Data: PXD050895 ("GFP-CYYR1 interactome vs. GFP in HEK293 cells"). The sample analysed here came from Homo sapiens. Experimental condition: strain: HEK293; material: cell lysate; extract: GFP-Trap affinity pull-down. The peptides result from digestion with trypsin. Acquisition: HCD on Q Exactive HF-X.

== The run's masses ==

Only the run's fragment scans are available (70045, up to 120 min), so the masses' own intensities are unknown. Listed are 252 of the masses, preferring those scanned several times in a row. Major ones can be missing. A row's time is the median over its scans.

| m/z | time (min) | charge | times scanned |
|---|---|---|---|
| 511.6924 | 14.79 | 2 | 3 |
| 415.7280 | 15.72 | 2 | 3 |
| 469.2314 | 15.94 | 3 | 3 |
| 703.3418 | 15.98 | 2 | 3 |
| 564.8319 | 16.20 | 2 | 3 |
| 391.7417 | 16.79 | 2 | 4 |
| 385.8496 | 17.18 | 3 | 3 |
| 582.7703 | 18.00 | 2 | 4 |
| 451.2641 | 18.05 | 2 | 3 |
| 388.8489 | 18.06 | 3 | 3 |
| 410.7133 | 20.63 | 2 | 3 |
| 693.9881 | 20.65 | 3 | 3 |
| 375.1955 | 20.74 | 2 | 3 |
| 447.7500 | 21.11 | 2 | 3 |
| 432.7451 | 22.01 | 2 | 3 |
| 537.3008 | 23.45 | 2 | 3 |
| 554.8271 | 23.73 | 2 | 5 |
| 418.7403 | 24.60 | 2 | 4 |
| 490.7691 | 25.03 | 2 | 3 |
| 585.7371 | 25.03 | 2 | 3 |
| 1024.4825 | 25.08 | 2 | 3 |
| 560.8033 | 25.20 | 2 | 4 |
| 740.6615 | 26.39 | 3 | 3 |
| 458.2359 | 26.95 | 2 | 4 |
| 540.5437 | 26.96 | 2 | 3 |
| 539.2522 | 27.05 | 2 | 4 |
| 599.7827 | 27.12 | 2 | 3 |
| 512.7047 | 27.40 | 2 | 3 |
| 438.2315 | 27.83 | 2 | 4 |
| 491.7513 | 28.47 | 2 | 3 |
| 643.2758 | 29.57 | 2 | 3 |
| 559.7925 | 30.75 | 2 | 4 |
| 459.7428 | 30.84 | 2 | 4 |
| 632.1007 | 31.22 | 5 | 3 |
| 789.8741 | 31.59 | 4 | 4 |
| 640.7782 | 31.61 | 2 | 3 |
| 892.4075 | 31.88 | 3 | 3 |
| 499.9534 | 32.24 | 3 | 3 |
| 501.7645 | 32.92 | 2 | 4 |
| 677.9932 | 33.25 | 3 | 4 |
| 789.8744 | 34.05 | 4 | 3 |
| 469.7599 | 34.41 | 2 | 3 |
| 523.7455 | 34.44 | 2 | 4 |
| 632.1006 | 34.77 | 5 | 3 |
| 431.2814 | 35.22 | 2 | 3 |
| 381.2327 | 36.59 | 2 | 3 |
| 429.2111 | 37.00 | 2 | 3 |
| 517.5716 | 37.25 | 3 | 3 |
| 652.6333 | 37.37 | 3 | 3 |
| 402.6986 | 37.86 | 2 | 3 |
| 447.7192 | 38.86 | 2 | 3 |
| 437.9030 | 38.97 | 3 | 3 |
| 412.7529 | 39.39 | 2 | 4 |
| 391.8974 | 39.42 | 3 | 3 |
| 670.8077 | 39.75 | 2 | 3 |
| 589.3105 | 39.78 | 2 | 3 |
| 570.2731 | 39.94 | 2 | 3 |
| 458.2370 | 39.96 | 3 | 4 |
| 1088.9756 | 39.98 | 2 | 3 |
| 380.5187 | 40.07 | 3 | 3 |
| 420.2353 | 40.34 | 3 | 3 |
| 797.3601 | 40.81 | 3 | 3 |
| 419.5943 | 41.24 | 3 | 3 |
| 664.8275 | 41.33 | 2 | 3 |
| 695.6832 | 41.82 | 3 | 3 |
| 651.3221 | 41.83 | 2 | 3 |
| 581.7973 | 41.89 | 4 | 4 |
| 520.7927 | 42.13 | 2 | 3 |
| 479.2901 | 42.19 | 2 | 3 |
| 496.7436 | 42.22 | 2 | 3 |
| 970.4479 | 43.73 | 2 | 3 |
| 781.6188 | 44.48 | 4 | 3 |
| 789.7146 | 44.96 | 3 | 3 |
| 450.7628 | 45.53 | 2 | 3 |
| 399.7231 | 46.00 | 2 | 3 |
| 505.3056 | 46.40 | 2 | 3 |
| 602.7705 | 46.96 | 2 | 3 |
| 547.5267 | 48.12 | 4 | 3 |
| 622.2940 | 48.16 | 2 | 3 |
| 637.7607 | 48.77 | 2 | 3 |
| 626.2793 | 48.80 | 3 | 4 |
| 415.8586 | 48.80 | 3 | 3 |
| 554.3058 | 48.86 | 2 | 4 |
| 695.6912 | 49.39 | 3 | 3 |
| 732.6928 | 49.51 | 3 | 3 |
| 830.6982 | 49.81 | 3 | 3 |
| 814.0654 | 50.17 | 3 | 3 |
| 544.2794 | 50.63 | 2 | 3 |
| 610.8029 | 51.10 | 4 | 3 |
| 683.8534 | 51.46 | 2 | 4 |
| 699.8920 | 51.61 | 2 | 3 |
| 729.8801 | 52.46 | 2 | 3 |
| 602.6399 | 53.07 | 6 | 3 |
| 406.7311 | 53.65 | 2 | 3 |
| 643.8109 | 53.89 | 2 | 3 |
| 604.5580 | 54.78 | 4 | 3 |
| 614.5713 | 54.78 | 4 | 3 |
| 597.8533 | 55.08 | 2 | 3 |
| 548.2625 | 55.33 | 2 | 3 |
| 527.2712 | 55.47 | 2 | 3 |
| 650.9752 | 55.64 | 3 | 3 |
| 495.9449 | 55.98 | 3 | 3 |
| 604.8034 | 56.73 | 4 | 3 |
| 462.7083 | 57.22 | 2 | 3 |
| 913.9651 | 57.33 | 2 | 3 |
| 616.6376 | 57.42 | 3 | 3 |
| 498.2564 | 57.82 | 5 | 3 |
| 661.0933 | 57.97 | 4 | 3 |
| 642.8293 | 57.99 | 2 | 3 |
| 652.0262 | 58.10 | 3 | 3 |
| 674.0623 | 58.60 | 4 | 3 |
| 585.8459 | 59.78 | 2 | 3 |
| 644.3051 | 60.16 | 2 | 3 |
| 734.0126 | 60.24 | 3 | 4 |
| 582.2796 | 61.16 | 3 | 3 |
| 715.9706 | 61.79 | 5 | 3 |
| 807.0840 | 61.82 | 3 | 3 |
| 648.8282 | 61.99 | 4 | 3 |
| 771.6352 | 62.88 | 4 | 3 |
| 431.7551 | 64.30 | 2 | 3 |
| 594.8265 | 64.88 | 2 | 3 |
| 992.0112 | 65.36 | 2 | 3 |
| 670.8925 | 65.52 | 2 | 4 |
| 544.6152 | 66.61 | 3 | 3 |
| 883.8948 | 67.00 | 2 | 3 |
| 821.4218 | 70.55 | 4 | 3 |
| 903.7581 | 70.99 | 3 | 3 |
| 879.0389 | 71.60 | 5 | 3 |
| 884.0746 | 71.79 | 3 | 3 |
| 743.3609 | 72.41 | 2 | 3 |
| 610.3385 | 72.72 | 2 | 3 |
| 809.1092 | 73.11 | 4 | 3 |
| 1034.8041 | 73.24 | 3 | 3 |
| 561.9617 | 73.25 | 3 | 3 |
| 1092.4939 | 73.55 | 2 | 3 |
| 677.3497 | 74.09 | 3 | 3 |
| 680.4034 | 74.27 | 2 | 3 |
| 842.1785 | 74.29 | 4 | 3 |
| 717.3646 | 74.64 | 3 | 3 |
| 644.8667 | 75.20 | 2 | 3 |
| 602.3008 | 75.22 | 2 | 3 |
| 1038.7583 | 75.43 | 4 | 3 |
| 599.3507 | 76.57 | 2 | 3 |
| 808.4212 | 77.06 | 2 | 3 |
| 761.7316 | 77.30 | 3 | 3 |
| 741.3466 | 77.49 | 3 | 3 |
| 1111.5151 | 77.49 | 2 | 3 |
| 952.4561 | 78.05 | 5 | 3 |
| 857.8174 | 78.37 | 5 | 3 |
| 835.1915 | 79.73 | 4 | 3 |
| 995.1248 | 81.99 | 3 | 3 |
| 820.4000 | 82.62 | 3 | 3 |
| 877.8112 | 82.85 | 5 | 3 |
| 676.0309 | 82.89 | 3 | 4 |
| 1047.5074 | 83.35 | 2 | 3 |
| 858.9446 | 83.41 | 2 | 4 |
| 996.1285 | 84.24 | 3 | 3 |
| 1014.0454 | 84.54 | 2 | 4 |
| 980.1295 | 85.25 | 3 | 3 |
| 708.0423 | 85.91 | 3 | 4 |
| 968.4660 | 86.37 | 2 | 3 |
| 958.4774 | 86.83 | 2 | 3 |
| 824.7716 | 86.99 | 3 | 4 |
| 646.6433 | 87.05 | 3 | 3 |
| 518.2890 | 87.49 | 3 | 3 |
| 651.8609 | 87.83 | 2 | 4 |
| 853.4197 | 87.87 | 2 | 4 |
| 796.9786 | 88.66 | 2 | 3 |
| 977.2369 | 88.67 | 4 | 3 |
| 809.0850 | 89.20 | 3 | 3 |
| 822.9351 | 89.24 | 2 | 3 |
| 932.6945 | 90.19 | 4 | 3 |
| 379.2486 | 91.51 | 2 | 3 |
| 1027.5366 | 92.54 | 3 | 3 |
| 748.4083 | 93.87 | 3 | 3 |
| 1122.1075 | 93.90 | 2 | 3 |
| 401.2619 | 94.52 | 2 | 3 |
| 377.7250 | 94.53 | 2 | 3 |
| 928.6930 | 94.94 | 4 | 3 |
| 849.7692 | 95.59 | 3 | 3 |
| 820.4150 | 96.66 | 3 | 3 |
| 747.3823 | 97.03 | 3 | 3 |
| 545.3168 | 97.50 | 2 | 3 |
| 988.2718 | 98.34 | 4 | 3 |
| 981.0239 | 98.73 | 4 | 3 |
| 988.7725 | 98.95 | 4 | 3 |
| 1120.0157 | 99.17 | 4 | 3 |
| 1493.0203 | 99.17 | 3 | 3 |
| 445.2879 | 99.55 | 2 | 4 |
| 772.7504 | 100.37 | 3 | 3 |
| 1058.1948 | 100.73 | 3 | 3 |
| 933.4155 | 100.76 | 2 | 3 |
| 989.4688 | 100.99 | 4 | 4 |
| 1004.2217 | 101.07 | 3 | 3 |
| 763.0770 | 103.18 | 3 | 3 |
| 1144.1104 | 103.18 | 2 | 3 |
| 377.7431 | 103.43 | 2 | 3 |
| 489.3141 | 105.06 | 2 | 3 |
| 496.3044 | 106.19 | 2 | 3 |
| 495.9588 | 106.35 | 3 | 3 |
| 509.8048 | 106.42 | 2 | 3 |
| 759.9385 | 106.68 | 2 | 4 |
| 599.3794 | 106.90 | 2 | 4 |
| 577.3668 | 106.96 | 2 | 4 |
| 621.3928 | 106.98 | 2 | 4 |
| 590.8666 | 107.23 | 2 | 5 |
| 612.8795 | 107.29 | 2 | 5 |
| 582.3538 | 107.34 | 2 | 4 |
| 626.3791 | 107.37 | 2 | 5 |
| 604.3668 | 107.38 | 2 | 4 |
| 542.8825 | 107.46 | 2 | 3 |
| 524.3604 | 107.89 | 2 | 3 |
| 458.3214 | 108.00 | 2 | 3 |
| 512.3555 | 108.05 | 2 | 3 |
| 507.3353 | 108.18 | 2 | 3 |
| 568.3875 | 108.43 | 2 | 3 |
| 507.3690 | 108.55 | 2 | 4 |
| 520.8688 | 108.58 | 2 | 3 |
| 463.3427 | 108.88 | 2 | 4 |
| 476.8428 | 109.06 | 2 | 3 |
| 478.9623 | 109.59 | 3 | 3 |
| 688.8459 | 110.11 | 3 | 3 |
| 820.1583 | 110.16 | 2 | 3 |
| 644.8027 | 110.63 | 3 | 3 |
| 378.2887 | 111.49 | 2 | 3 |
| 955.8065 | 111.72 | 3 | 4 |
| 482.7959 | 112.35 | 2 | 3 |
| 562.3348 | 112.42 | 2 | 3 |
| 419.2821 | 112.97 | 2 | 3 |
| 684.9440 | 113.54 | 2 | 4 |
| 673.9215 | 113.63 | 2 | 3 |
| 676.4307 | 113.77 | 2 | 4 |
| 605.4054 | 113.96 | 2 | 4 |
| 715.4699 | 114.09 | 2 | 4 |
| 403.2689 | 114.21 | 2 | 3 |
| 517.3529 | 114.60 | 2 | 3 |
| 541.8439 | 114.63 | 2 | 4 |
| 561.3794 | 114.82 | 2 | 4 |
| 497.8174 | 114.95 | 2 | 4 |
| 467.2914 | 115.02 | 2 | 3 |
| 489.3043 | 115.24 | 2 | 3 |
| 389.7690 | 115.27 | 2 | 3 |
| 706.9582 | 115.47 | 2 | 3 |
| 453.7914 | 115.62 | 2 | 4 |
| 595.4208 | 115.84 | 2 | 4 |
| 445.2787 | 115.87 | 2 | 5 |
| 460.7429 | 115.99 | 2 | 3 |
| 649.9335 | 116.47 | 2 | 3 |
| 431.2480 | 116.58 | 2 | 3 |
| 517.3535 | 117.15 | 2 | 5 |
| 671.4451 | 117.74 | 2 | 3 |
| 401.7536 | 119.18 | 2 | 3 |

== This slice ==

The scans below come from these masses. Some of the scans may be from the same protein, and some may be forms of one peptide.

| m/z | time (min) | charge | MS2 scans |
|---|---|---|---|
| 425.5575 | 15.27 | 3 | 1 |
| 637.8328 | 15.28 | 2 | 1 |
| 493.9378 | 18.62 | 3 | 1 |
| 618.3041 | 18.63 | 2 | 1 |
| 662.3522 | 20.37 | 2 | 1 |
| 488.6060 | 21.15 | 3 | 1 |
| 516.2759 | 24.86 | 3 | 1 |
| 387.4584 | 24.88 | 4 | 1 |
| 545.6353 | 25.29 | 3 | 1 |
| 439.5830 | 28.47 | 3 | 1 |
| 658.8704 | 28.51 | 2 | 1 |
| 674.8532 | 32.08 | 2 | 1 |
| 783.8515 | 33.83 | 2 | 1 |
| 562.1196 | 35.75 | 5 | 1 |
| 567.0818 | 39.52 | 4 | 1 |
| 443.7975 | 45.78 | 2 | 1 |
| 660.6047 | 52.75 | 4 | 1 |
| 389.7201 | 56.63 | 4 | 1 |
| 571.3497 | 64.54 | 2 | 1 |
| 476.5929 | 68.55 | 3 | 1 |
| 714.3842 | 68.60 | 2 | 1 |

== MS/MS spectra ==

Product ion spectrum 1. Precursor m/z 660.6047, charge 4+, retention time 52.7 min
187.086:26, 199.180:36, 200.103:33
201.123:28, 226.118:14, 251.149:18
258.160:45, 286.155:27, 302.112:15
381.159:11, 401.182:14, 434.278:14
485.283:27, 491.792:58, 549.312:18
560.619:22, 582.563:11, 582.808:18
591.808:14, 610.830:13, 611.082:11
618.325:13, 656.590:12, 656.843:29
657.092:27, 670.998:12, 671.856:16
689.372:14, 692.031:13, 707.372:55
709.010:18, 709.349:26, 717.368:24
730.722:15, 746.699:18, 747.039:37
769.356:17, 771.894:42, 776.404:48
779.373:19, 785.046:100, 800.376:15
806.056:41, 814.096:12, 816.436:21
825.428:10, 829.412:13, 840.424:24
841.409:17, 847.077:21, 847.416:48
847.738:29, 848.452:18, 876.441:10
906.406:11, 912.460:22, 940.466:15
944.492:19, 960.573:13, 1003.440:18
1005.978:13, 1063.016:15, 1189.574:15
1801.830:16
Proposed sequence: AQLHVQGLLHEAGSTDDRIVVPQR [90%]
From: Protein spinster homolog 1 (SPNS1, Q9H2V7)
Matched peaks: y7++ (434.278) | y8++ (491.792) | y12++ (671.856) | y13++ (707.372) | y15++ (840.424) | y15+++ (560.619) | y20+++ (730.722) | y21+++ (776.404) | y21++++ (582.563) | y22+++ (814.096) | y22++++ (610.830) | b2 (200.103) | b5 (549.312) | b9 (960.573) | b15++ (771.894) | b16++ (829.412) | y2-NH3 (286.155) | y17-H2O++ (944.492) | b7-NH3 (717.368) | y21++++ isotope (582.808) | y22++++ isotope (611.082)

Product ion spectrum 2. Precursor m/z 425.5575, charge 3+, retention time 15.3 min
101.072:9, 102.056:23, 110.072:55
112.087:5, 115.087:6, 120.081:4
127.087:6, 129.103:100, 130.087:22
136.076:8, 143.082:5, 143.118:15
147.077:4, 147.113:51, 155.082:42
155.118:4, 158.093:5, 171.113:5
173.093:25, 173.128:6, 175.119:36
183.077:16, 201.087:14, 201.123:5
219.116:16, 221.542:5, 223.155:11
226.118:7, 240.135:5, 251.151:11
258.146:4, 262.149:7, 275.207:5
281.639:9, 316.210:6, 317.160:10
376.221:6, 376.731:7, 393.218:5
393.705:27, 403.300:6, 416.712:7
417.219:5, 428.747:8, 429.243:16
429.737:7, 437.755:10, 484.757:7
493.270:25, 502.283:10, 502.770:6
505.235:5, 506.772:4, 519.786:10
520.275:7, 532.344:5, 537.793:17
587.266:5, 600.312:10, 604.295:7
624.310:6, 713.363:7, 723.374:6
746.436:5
Proposed sequence: EAAEQDVEKKK [99%]
From: Large ribosomal subunit protein eL13 (RPL13, P26373)
Matched peaks: y1 (147.113) | y2 (275.207) | y3 (403.300) | y4 (532.344) | y5++ (316.210) | y6 (746.436) | y7++ (437.755) | y8++ (502.283) | y9++ (537.793) | b2 (201.087) | y1-H2O (129.103) | y1-NH3 (130.087) | y7-H2O++ (428.747) | y7-NH3++ (429.243) | y8-H2O++ (493.270) | b2-H2O (183.077) | a1 (102.056) | a2 (173.093) | immonium Q (101.072)

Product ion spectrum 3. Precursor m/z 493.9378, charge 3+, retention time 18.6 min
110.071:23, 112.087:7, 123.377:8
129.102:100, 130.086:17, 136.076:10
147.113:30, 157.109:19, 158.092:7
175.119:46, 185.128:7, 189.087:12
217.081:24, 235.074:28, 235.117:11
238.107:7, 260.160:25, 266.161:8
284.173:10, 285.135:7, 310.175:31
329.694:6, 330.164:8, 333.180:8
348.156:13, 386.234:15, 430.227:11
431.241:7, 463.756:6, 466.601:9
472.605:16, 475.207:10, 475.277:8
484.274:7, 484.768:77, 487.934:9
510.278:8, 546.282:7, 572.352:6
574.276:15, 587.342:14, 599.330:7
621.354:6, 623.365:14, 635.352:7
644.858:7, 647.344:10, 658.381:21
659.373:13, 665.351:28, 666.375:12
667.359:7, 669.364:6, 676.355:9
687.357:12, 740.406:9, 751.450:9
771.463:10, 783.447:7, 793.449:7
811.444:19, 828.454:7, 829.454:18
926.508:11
Proposed sequence: RNGM[Oxidation]VLKPHFHK [99%]
From: Large ribosomal subunit protein eL13 (RPL13, P26373)
Matched peaks: y1 (147.113) | y2 (284.173) | y3 (431.241) | y5 (665.351) | y5++ (333.180) | y6 (793.449) | b4 (475.207) | b4++ (238.107) | b5 (574.276) | b6 (687.357) | b11++ (667.359) | y1-H2O (129.102) | y1-NH3 (130.086) | y2-H2O (266.161) | b5-CH4SO (510.278) | b6-CH4SO (623.365) | a5 (546.282) | precursor-CH4SO+++ (472.605) | precursor-H2O+++ (487.934) | precursor++ (740.406) | immonium H (110.071) | immonium R-NH3 (112.087)

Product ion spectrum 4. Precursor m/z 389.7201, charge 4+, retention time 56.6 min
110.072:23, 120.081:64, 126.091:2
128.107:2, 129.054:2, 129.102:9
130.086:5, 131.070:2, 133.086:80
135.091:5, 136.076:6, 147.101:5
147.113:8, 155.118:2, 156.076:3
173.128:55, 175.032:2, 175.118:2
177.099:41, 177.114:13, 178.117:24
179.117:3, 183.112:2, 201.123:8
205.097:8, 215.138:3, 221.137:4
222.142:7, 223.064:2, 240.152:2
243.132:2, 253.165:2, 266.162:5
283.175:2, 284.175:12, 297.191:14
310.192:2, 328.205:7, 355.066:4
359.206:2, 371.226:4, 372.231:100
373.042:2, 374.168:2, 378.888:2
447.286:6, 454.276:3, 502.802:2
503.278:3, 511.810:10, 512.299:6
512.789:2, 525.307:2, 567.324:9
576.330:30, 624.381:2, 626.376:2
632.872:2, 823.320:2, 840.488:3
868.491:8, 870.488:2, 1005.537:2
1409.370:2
Proposed sequence: GFSLEELRVAGIHK [99%]
From: Large ribosomal subunit protein eL13 (RPL13, P26373)
Matched peaks: y1 (147.113) | y2 (284.175) | y4 (454.276) | y5 (525.307) | y6 (624.381) | y8++ (447.286) | y9++ (511.810) | y10++ (576.330) | y11++ (632.872) | b2 (205.097) | y1-H2O (129.102) | y1-NH3 (130.086) | y2-H2O (266.162) | y9-H2O++ (502.802) | y10-H2O++ (567.324) | a2 (177.099) | immonium H (110.072) | immonium F (120.081)

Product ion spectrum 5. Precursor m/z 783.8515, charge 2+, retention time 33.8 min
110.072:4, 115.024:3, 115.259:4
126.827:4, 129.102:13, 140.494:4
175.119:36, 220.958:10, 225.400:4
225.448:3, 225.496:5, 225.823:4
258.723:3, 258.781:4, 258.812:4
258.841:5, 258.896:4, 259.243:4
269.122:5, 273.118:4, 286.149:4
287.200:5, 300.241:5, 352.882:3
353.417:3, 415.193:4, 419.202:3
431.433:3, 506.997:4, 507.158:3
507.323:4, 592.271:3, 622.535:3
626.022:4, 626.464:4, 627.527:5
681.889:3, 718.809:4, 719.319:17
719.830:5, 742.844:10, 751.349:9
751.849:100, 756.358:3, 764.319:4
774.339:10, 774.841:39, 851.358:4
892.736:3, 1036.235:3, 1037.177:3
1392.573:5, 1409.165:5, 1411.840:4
Proposed sequence: no reliable match

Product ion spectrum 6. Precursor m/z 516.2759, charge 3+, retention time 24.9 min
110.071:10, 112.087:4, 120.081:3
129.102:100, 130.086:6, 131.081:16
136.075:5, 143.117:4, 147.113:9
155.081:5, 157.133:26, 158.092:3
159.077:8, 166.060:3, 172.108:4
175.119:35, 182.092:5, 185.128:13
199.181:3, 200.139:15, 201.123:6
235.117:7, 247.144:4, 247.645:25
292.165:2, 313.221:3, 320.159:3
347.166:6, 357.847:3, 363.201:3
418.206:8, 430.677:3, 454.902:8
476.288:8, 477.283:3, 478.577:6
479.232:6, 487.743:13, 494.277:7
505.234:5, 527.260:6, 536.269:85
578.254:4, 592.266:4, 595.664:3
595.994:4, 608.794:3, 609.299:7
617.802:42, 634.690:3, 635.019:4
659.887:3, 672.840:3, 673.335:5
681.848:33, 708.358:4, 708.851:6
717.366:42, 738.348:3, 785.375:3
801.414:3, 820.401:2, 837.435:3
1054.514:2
Proposed sequence: IAKYPHVEDYRR [99%]
From: Proteasome activator complex subunit 3 (PSME3, P61289)
Matched peaks: y1 (175.119) | y3 (494.277) | y3++ (247.645) | y4 (609.299) | y5 (738.348) | y6 (837.435) | y7++ (487.743) | y8++ (536.269) | y9++ (617.802) | y10++ (681.848) | y10+++ (454.902) | y11++ (717.366) | y11+++ (478.577) | b2 (185.128) | b3 (313.221) | b4 (476.288) | b10++ (608.794) | y1-NH3 (158.092) | y6-NH3 (820.401) | y7-NH3++ (479.232) | y8-NH3 (1054.514) | y8-H2O++ (527.260) | y10-H2O++ (672.840) | y10-NH3++ (673.335) | y11-H2O++ (708.358) | y11-NH3++ (708.851) | a2 (157.133) | int AK (200.139) | int PH (235.117) | int KY (292.165) | int AKY (363.201) | int PHVED (578.254) | immonium H (110.071) | immonium R-NH3 (112.087) | immonium Y (136.075)

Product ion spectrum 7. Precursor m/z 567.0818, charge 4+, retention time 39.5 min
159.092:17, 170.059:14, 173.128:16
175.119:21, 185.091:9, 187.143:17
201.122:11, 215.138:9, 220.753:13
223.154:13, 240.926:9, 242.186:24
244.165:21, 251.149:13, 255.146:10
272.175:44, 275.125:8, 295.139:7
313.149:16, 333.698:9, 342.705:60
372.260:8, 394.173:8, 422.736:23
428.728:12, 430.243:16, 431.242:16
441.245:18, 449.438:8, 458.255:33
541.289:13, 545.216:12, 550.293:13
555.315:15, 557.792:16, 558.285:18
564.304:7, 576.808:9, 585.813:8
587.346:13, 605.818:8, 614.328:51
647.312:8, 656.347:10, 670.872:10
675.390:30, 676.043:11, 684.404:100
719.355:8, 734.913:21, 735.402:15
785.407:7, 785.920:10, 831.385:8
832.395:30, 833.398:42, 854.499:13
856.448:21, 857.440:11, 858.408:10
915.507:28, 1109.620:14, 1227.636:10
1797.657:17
Proposed sequence: LKPPTLIHGQAPSAGLPSQKPK [90%]
From: Ran-binding protein 3 (RANBP3, Q9H6Z4)
Matched peaks: y2 (244.165) | y3 (372.260) | y5 (587.346) | y6 (684.404) | y6++ (342.705) | y8 (854.499) | y11 (1109.620) | y11++ (555.315) | y18++ (915.507) | y20+++ (675.390) | b2 (242.186) | b15++ (734.913) | y6-H2O++ (333.698) | int PSQ-H2O (295.139) | int PSQ (313.149) | int PSQK (441.245)

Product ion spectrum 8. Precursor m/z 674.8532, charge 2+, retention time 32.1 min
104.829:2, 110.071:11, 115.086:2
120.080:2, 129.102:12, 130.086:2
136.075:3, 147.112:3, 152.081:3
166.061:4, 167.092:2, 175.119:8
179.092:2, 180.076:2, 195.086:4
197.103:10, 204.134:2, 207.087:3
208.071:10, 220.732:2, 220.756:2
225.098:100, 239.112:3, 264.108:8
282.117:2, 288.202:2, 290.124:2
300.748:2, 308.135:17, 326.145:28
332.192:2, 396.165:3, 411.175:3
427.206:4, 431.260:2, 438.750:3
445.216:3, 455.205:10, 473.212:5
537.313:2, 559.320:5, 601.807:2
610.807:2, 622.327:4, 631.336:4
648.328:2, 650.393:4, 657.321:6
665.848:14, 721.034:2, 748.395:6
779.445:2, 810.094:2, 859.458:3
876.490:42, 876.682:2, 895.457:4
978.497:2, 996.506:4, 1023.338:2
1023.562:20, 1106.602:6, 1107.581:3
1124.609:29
Proposed sequence: SHTFPELAYRK [99%]
From: Phenylalanine--tRNA ligase beta subunit (FARSB, Q9NSD9)
Matched peaks: y1 (147.112) | y4 (537.313) | y5 (650.393) | y6 (779.445) | y7 (876.490) | y7++ (438.750) | y8 (1023.562) | y9 (1124.609) | y10++ (631.336) | b2 (225.098) | b3 (326.145) | b4 (473.212) | y1-H2O (129.102) | y1-NH3 (130.086) | y7-NH3 (859.458) | y9-H2O (1106.602) | y9-NH3 (1107.581) | y10-H2O++ (622.327) | b2-H2O (207.087) | b3-H2O (308.135) | b4-H2O (455.205) | a2 (197.103) | a4 (445.216) | precursor-H2O++ (665.848) | int HT (239.112) | immonium H (110.071) | immonium F (120.080) | immonium Y (136.075)

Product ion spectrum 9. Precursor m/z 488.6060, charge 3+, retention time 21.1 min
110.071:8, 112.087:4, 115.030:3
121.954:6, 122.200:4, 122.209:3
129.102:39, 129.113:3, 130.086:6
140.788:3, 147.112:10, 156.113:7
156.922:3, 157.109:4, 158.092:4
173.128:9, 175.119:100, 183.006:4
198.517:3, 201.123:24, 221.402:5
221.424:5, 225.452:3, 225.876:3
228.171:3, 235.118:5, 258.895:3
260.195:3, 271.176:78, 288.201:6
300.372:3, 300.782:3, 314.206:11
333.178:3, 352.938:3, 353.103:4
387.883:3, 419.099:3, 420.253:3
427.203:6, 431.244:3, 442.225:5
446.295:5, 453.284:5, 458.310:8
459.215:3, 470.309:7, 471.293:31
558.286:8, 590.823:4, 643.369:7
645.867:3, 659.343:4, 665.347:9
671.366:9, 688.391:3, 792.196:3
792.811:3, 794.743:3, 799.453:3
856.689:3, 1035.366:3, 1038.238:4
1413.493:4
Proposed sequence: no reliable match

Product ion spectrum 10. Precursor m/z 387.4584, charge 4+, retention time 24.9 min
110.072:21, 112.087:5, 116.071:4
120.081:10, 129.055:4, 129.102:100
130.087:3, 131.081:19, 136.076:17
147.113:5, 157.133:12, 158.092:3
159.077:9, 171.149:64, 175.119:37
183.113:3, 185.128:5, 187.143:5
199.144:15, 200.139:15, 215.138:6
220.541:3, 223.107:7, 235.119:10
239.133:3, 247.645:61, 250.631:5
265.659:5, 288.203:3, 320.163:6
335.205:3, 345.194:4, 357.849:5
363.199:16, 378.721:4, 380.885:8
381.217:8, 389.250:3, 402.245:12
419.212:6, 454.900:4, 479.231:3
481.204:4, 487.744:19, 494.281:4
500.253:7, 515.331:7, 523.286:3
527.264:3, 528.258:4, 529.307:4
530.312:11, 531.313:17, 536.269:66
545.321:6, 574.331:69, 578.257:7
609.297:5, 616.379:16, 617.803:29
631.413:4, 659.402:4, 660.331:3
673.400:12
Same neutral mass as scan 6, at another charge and at about the same time. The peaks in common include scan 6's b2, y1, y3, y3++, y7++, y8++, y9++ and y10+++.
Proposed sequence: IAKYPHVEDYRR [99%]
From: Proteasome activator complex subunit 3 (PSME3, P61289)
Matched peaks: y1 (175.119) | y3 (494.281) | y3++ (247.645) | y6++ (419.212) | y7++ (487.744) | y8++ (536.269) | y8+++ (357.849) | y9++ (617.803) | y10+++ (454.900) | b2 (185.128) | b9++ (527.264) | y1-NH3 (158.092) | y3-NH3++ (239.133) | y7-NH3++ (479.231) | a2 (157.133) | int AKY (363.199) | int HVED (481.204) | int PHVED (578.257) | immonium H (110.072) | immonium R-NH3 (112.087) | immonium Y (136.076)

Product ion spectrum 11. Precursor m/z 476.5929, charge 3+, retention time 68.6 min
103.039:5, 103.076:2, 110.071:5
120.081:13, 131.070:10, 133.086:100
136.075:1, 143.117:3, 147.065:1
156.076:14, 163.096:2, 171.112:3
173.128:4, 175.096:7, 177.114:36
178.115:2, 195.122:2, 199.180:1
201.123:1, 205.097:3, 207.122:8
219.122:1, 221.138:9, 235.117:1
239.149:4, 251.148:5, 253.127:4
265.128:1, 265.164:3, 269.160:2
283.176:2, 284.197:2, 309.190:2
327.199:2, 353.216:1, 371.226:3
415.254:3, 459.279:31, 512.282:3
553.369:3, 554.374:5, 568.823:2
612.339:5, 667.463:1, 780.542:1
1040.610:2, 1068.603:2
Against scan 4, this peptide measures about 128.09 Da lighter. The peaks in common include scan 4's b2. Shifted by that mass, divided by the ion's charge: scan 4's y2 to 156.076 (y1 here), y10++ to 512.282 (y9++ here), y11++ to 568.823 (y10++ here).
Proposed sequence: GFSLEELRVAGIH [85%]; or something unlisted [15%]
From: Large ribosomal subunit protein eL13 (RPL13, P26373)
Matched peaks: y1 (156.076) | y2 (269.160) | y9++ (512.282) | y10++ (568.823) | y11++ (612.339) | b2 (205.097) | y2-H2O (251.148) | immonium H (110.071) | immonium F (120.081)

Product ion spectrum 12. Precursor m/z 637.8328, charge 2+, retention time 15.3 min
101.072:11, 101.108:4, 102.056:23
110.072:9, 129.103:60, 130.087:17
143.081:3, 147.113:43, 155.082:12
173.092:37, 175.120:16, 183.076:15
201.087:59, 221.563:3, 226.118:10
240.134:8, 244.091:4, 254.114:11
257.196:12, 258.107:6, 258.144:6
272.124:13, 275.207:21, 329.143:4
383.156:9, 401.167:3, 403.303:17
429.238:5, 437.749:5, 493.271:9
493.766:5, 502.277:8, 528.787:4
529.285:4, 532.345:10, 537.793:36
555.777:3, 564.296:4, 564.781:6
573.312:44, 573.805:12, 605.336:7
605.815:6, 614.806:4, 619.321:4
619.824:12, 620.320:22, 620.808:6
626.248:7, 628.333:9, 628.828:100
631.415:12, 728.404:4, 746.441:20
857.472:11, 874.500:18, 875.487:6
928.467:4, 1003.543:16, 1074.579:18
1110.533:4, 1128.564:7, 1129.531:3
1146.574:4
The same neutral mass as scan 2, at another charge and at about the same time. Shared peaks include that scan's y1, y2, y3, y4, y6, y7++, y8++ and y9++.
Proposed sequence: EAAEQDVEKKK [99%]
From: Large ribosomal subunit protein eL13 (RPL13, P26373)
Matched peaks: y1 (147.113) | y2 (275.207) | y3 (403.303) | y4 (532.345) | y5 (631.415) | y6 (746.441) | y7 (874.500) | y7++ (437.749) | y8 (1003.543) | y8++ (502.277) | y9 (1074.579) | y9++ (537.793) | y10++ (573.312) | b2 (201.087) | b3 (272.124) | b4 (401.167) | b10 (1128.564) | b10++ (564.781) | y1-H2O (129.103) | y1-NH3 (130.087) | y2-H2O (257.196) | y7-NH3 (857.472) | y7-NH3++ (429.238) | y8-H2O++ (493.271) | y8-NH3++ (493.766) | y9-H2O++ (528.787) | y9-NH3++ (529.285) | b2-H2O (183.076) | b3-H2O (254.114) | b4-H2O (383.156) | b6-H2O (626.248) | b10-H2O (1110.533) | b10-H2O++ (555.777) | a1 (102.056) | a2 (173.092) | precursor-H2O++ (628.828) | int AA (143.081) | int EK-H2O (240.134) | int QD (244.091) | int EQ (258.107) | int EK (258.144) | int AEQ (329.143) | immonium Q (101.072) | immonium K (101.108)

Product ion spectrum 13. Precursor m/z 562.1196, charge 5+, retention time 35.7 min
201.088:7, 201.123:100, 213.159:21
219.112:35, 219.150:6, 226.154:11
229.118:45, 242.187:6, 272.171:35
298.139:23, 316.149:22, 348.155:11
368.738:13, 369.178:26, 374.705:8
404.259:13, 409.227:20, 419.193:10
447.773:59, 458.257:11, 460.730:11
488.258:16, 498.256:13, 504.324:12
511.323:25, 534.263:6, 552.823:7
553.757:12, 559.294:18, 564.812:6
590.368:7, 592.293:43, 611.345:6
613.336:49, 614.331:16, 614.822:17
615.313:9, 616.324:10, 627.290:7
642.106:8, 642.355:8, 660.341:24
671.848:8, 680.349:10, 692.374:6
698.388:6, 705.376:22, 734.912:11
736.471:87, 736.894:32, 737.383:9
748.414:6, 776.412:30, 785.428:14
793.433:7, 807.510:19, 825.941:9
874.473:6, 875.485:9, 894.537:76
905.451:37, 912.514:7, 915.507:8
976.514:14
Relative to scan 7, the neutral mass is about 541.26 Da heavier. The peaks in common include that scan's b2 and b15++. Shifted by that mass, divided by the ion's charge: that scan's y2 to 785.428 (y6 here), y6++ to 613.336 (y10++ here), y11++ to 825.941 (y15++ here).
Proposed sequence: LKPPTLIHGQAPSAGLPSQKPKEQQR [90%]
From: Ran-binding protein 3 (RANBP3, Q9H6Z4)
Matched peaks: y6 (785.428) | y9++ (564.812) | y10++ (613.336) | y10+++ (409.227) | y12++ (698.388) | y15++ (825.941) | b2 (242.187) | b15++ (734.912)
Looks chimeric with: DISAPKPGPLK, charge 2, m/z 561.83; its peaks: b2 (229.118) | b3 (316.149) | y5 (511.323) | y7 (736.471) | y8 (807.510) | y9 (894.537)

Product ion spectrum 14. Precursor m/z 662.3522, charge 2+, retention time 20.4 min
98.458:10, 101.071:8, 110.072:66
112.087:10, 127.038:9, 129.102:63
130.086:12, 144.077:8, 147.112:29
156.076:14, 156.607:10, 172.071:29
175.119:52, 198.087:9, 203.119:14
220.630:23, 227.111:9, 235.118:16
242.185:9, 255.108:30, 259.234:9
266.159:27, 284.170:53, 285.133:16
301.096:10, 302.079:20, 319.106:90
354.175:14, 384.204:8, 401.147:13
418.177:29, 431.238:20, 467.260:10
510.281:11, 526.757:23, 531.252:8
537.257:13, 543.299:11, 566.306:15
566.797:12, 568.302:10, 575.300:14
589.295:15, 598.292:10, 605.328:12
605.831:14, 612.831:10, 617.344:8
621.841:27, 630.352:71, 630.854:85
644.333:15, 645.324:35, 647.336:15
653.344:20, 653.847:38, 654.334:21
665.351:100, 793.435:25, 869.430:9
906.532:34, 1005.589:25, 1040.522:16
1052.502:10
Compared with scan 3, this peptide measures about 156.10 Da lighter. Recurring here: that scan's y1, y2, y3, y5 and y6. Shifted by that mass, divided by the ion's charge: that scan's b4 to 319.106 (b3 here), b5 to 418.177 (b4 here), b6 to 531.252 (b5 here), b11++ to 589.295 (b10++ here).
Proposed sequence: NGM[Oxidation]VLKPHFHK [99%]
From: Large ribosomal subunit protein eL13 (RPL13, P26373)
Matched peaks: y1 (147.112) | y2 (284.170) | y3 (431.238) | y4 (568.302) | y5 (665.351) | y6 (793.435) | y7 (906.532) | y8 (1005.589) | y10++ (605.328) | b2 (172.071) | b3 (319.106) | b4 (418.177) | b5 (531.252) | b9 (1040.522) | b10++ (589.295) | y1-H2O (129.102) | y1-NH3 (130.086) | y2-H2O (266.159) | b3-CH4SO (255.108) | b3-H2O (301.096) | b3-NH3 (302.079) | b4-CH4SO (354.175) | b4-NH3 (401.147) | b5-CH4SO (467.260) | a2 (144.077) | precursor-CH4SO++ (630.352) | precursor-H2O++ (653.344) | precursor-NH3++ (653.847) | int PH (235.118) | int LK (242.185) | int HF (285.133) | int KPHF (510.281) | immonium H (110.072) | y10++ isotope (605.831) | precursor-CH4SO++ isotope (630.854)

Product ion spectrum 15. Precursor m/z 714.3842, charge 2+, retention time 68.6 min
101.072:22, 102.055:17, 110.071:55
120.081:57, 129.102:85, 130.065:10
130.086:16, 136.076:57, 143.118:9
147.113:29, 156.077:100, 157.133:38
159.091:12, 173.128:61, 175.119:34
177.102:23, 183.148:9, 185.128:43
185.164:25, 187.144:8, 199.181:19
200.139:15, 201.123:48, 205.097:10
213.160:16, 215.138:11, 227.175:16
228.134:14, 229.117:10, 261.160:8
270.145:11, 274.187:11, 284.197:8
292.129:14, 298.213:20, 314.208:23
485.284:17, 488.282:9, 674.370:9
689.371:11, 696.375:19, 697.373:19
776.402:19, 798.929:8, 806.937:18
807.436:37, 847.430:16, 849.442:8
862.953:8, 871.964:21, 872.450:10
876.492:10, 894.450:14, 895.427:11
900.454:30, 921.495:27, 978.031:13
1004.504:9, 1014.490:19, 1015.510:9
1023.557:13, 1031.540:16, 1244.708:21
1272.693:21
Proposed sequence: GFSLEELRVAGIH [35%]; or something unlisted [65%]
From: Large ribosomal subunit protein eL13 (RPL13, P26373), if the peptide is right
Matched peaks: y1 (156.077) | y9 (1023.557) | b2 (205.097) | b3 (292.129) | b12 (1272.693) | a2 (177.102) | int VAG (228.134) | immonium E (102.055) | immonium H (110.071) | immonium F (120.081)

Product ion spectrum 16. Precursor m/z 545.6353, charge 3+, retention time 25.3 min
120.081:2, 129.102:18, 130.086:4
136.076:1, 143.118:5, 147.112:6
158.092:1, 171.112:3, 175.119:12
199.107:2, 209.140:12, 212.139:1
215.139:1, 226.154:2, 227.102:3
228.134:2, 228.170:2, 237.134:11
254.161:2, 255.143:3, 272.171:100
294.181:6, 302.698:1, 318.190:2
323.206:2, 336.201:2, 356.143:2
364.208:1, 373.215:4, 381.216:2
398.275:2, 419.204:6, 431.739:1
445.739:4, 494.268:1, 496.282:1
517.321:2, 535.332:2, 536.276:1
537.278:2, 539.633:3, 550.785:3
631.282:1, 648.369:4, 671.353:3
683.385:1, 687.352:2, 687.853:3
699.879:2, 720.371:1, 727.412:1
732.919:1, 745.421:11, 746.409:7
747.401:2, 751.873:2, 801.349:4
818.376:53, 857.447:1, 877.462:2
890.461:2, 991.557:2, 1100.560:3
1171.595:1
Proposed sequence: HVVKAPEEPPKEFK [99%]
From: UPF0690 protein C1orf52 (C1orf52, Q8N6N3)
Matched peaks: y1 (147.112) | y2 (294.181) | y5 (648.369) | y6 (745.421) | y6++ (373.215) | y9 (1100.560) | y9++ (550.785) | y10 (1171.595) | y12++ (699.879) | b2 (237.134) | b3 (336.201) | b5 (535.332) | b7++ (381.216) | b8 (890.461) | b8++ (445.739) | b9++ (494.268) | b12++ (671.353) | y1-H2O (129.102) | y1-NH3 (130.086) | y6-H2O (727.412) | y6-H2O++ (364.208) | y7-NH3 (857.447) | b3-H2O (318.190) | b5-H2O (517.321) | a2 (209.140) | precursor-H2O+++ (539.633) | int PPK (323.206) | int PEE (356.143) | int VVKA (398.275) | immonium F (120.081)

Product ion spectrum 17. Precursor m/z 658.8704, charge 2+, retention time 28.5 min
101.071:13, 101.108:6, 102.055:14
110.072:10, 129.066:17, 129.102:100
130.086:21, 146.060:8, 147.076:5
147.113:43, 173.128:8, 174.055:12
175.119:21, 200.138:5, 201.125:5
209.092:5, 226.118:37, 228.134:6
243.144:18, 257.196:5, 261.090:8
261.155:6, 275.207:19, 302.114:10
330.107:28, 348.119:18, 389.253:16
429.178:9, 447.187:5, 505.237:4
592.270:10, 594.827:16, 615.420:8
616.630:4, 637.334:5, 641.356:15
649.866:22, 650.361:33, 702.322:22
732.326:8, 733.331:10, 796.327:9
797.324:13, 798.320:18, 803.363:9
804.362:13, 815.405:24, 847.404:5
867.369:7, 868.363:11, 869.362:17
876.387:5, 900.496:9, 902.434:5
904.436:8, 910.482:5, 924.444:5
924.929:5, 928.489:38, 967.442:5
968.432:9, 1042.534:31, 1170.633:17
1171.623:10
Proposed sequence: EMVRADLINKK [99%]
From: Phenylalanine--tRNA ligase beta subunit (FARSB, Q9NSD9)
Matched peaks: y1 (147.113) | y2 (275.207) | y3 (389.253) | y5 (615.420) | b2 (261.090) | b6 (702.322) | b7 (815.405) | b8 (928.489) | b9 (1042.534) | b10 (1170.633) | y1-H2O (129.102) | y1-NH3 (130.086) | y2-H2O (257.196) | b8-H2O (910.482) | a1 (102.055) | a8 (900.496) | precursor-H2O++ (649.866) | precursor-NH3++ (650.361) | immonium K (101.108)

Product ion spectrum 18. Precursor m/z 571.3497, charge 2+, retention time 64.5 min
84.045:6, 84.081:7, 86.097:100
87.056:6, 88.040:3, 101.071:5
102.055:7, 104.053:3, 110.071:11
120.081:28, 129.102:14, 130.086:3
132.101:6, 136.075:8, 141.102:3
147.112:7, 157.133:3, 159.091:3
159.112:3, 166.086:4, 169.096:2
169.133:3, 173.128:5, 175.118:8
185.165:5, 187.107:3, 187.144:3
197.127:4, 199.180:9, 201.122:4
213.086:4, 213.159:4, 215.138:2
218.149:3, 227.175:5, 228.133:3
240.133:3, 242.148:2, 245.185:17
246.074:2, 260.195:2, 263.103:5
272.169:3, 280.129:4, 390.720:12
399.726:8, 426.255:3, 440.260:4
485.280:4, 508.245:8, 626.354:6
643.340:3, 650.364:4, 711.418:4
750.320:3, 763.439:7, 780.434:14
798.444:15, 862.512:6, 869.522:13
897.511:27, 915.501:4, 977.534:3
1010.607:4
Proposed sequence: STRVPVASVLI [90%]
From: Protein spinster homolog 1 (SPNS1, Q9H2V7)
Matched peaks: y1 (132.101) | y2 (245.185) | b7 (711.418) | b8 (798.444) | b8++ (399.726) | b9 (897.511) | b10 (1010.607) | y2-H2O (227.175) | b8-H2O (780.434) | b8-H2O++ (390.720) | b9-H2O++ (440.260) | a9 (869.522) | int SV-CO (159.112) | int SV-H2O (169.096) | int VP-CO (169.133) | int VL-CO (185.165) | int SV (187.107) | int VP (197.127) | int VL (213.159) | immonium L/I (86.097)

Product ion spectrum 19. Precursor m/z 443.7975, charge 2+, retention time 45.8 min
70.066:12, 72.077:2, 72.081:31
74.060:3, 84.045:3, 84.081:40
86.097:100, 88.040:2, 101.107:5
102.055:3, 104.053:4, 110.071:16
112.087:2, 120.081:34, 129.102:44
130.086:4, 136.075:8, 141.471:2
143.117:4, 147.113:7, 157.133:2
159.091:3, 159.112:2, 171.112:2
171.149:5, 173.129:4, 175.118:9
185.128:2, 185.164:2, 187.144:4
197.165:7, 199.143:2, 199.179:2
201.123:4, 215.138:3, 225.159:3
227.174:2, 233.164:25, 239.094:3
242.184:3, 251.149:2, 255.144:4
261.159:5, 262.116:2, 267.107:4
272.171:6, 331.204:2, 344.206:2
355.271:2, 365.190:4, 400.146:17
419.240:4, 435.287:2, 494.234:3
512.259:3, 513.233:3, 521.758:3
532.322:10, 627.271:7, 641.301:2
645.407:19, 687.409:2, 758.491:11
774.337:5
Proposed sequence: KLILFPR [99%]
From: Large ribosomal subunit protein eL13 (RPL13, P26373)
Matched peaks: y1 (175.118) | y2 (272.171) | y3 (419.240) | y4 (532.322) | y5 (645.407) | y6 (758.491) | b2 (242.184) | b3 (355.271) | y2-NH3 (255.144) | b2-NH3 (225.159) | a1 (101.107) | precursor-NH3++ (435.287) | int LI-CO (199.179) | int LI (227.174) | int LF-CO (233.164) | int LF (261.159) | immonium P (70.066) | immonium K-NH3 (84.081) | immonium L/I (86.097) | immonium R-NH3 (112.087) | immonium F (120.081)

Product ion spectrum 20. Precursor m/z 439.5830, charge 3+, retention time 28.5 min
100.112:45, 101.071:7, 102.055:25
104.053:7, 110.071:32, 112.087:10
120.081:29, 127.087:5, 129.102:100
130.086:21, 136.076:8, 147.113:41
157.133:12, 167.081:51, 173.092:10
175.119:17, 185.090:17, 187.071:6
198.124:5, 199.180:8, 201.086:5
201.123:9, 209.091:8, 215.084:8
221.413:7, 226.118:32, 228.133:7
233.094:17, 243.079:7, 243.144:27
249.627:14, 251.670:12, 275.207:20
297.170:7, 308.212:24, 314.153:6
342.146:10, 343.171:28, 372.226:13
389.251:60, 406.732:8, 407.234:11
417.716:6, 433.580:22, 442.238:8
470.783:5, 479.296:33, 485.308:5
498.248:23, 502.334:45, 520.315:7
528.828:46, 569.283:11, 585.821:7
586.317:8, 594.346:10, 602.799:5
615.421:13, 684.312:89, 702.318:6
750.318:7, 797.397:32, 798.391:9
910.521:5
Same neutral mass as scan 17, at another charge and at about the same time. Recurring here: scan 17's b6, y1, y2, y3 and y5.
Proposed sequence: EMVRADLINKK [99%]
From: Phenylalanine--tRNA ligase beta subunit (FARSB, Q9NSD9)
Matched peaks: y1 (147.113) | y2 (275.207) | y3 (389.251) | y4 (502.334) | y4++ (251.670) | y5 (615.421) | y5++ (308.212) | y8++ (479.296) | y9++ (528.828) | y10++ (594.346) | b6 (702.318) | b10++ (585.821) | y1-H2O (129.102) | y1-NH3 (130.086) | y3-NH3 (372.226) | y4-NH3 (485.308) | y8-NH3++ (470.783) | y9-NH3++ (520.315) | b2-H2O (243.079) | b3-H2O (342.146) | b4-H2O (498.248) | b4-H2O++ (249.627) | b5-H2O (569.283) | b6-H2O (684.312) | b7-H2O (797.397) | a1 (102.055) | a2 (233.094) | precursor-H2O+++ (433.580) | int AD (187.071) | int IN (228.133) | int NK (243.144) | int RAD (343.171) | int VRAD (442.238) | immonium M (104.053) | immonium R-NH3 (112.087) | b10++ isotope (586.317)

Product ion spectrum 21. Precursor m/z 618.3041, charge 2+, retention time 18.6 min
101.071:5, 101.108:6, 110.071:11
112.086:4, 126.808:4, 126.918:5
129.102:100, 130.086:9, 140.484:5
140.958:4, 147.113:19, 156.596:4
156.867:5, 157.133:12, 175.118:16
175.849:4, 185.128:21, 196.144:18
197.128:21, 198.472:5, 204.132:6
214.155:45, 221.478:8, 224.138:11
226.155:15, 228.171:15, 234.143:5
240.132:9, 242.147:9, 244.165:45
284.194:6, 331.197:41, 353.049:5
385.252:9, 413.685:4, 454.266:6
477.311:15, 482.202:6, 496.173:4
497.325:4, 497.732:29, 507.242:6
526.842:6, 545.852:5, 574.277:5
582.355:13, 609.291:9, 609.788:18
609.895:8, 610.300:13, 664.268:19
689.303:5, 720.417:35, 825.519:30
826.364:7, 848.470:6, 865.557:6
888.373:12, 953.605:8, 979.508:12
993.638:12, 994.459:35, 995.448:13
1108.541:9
Proposed sequence: QLPAHDQDPSK [99%]
From: Testin (TES, Q9UGI8)
Matched peaks: y1 (147.113) | y2 (234.143) | y3 (331.197) | y5 (574.277) | y6 (689.303) | y7 (826.364) | y7++ (413.685) | y9 (994.459) | y9++ (497.732) | b2 (242.147) | y1-H2O (129.102) | y1-NH3 (130.086) | b2-H2O (224.138) | b8-NH3 (888.373) | a1 (101.071) | a2 (214.155) | precursor-H2O++ (609.291) | precursor-NH3++ (609.788) | int HDQD (496.173) | int PAHDQD (664.268) | immonium K (101.108) | immonium H (110.071)
Looks chimeric with: ALVKPKEVKPK, charge 2, m/z 618.91; its peaks: b2 (185.128) | y2 (244.165) | b3 (284.194) | y7 (825.519) | y8 (953.605) | b9 (993.638)

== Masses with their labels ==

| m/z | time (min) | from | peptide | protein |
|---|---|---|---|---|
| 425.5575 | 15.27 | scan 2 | EAAEQDVEKKK | RPL13 |
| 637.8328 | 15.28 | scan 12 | EAAEQDVEKKK | RPL13 |
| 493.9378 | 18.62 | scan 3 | RNGM[Oxidation]VLKPHFHK | RPL13 |
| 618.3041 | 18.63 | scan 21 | QLPAHDQDPSK | TES |
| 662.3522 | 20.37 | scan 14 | NGM[Oxidation]VLKPHFHK | RPL13 |
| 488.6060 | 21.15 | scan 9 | unlabelled | - |
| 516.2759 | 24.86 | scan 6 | IAKYPHVEDYRR | PSME3 |
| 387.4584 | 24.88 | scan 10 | IAKYPHVEDYRR | PSME3 |
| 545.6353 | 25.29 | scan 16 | HVVKAPEEPPKEFK | C1orf52 |
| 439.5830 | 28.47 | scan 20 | EMVRADLINKK | FARSB |
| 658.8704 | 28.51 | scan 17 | EMVRADLINKK | FARSB |
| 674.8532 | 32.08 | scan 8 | SHTFPELAYRK | FARSB |
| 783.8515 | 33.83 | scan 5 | unlabelled | - |
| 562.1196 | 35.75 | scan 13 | LKPPTLIHGQAPSAGLPSQKPKEQQR | RANBP3 |
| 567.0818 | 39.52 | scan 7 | LKPPTLIHGQAPSAGLPSQKPK | RANBP3 |
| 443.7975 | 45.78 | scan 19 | KLILFPR | RPL13 |
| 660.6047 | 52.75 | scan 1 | AQLHVQGLLHEAGSTDDRIVVPQR | SPNS1 |
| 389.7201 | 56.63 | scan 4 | GFSLEELRVAGIHK | RPL13 |
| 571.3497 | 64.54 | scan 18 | STRVPVASVLI | SPNS1 |
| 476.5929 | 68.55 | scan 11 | GFSLEELRVAGIH | RPL13 |
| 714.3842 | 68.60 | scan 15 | GFSLEELRVAGIH (only a guess) | RPL13, if the peptide is right |

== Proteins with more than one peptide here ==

- Scans 1 and 18: 2 peptides of Protein spinster homolog 1 (SPNS1, Q9H2V7). These scans cover residues 492-515 and 518-528 of its 528 residues.
- Scans 2, 3, 4, 11, 12, 14 and 19: 6 peptides of Large ribosomal subunit protein eL13 (RPL13, P26373). These scans cover residues 5-16, 75-88, 123-129 and 201-211 of its 211 residues. Scan 15 may belong here too.
- Scans 7 and 13: 2 peptides of Ran-binding protein 3 (RANBP3, Q9H6Z4). These scans cover residues 144-169 of its 567 residues.
- Scans 8, 17 and 20: 2 peptides of Phenylalanine--tRNA ligase beta subunit (FARSB, Q9NSD9). These scans cover residues 296-317 of its 589 residues.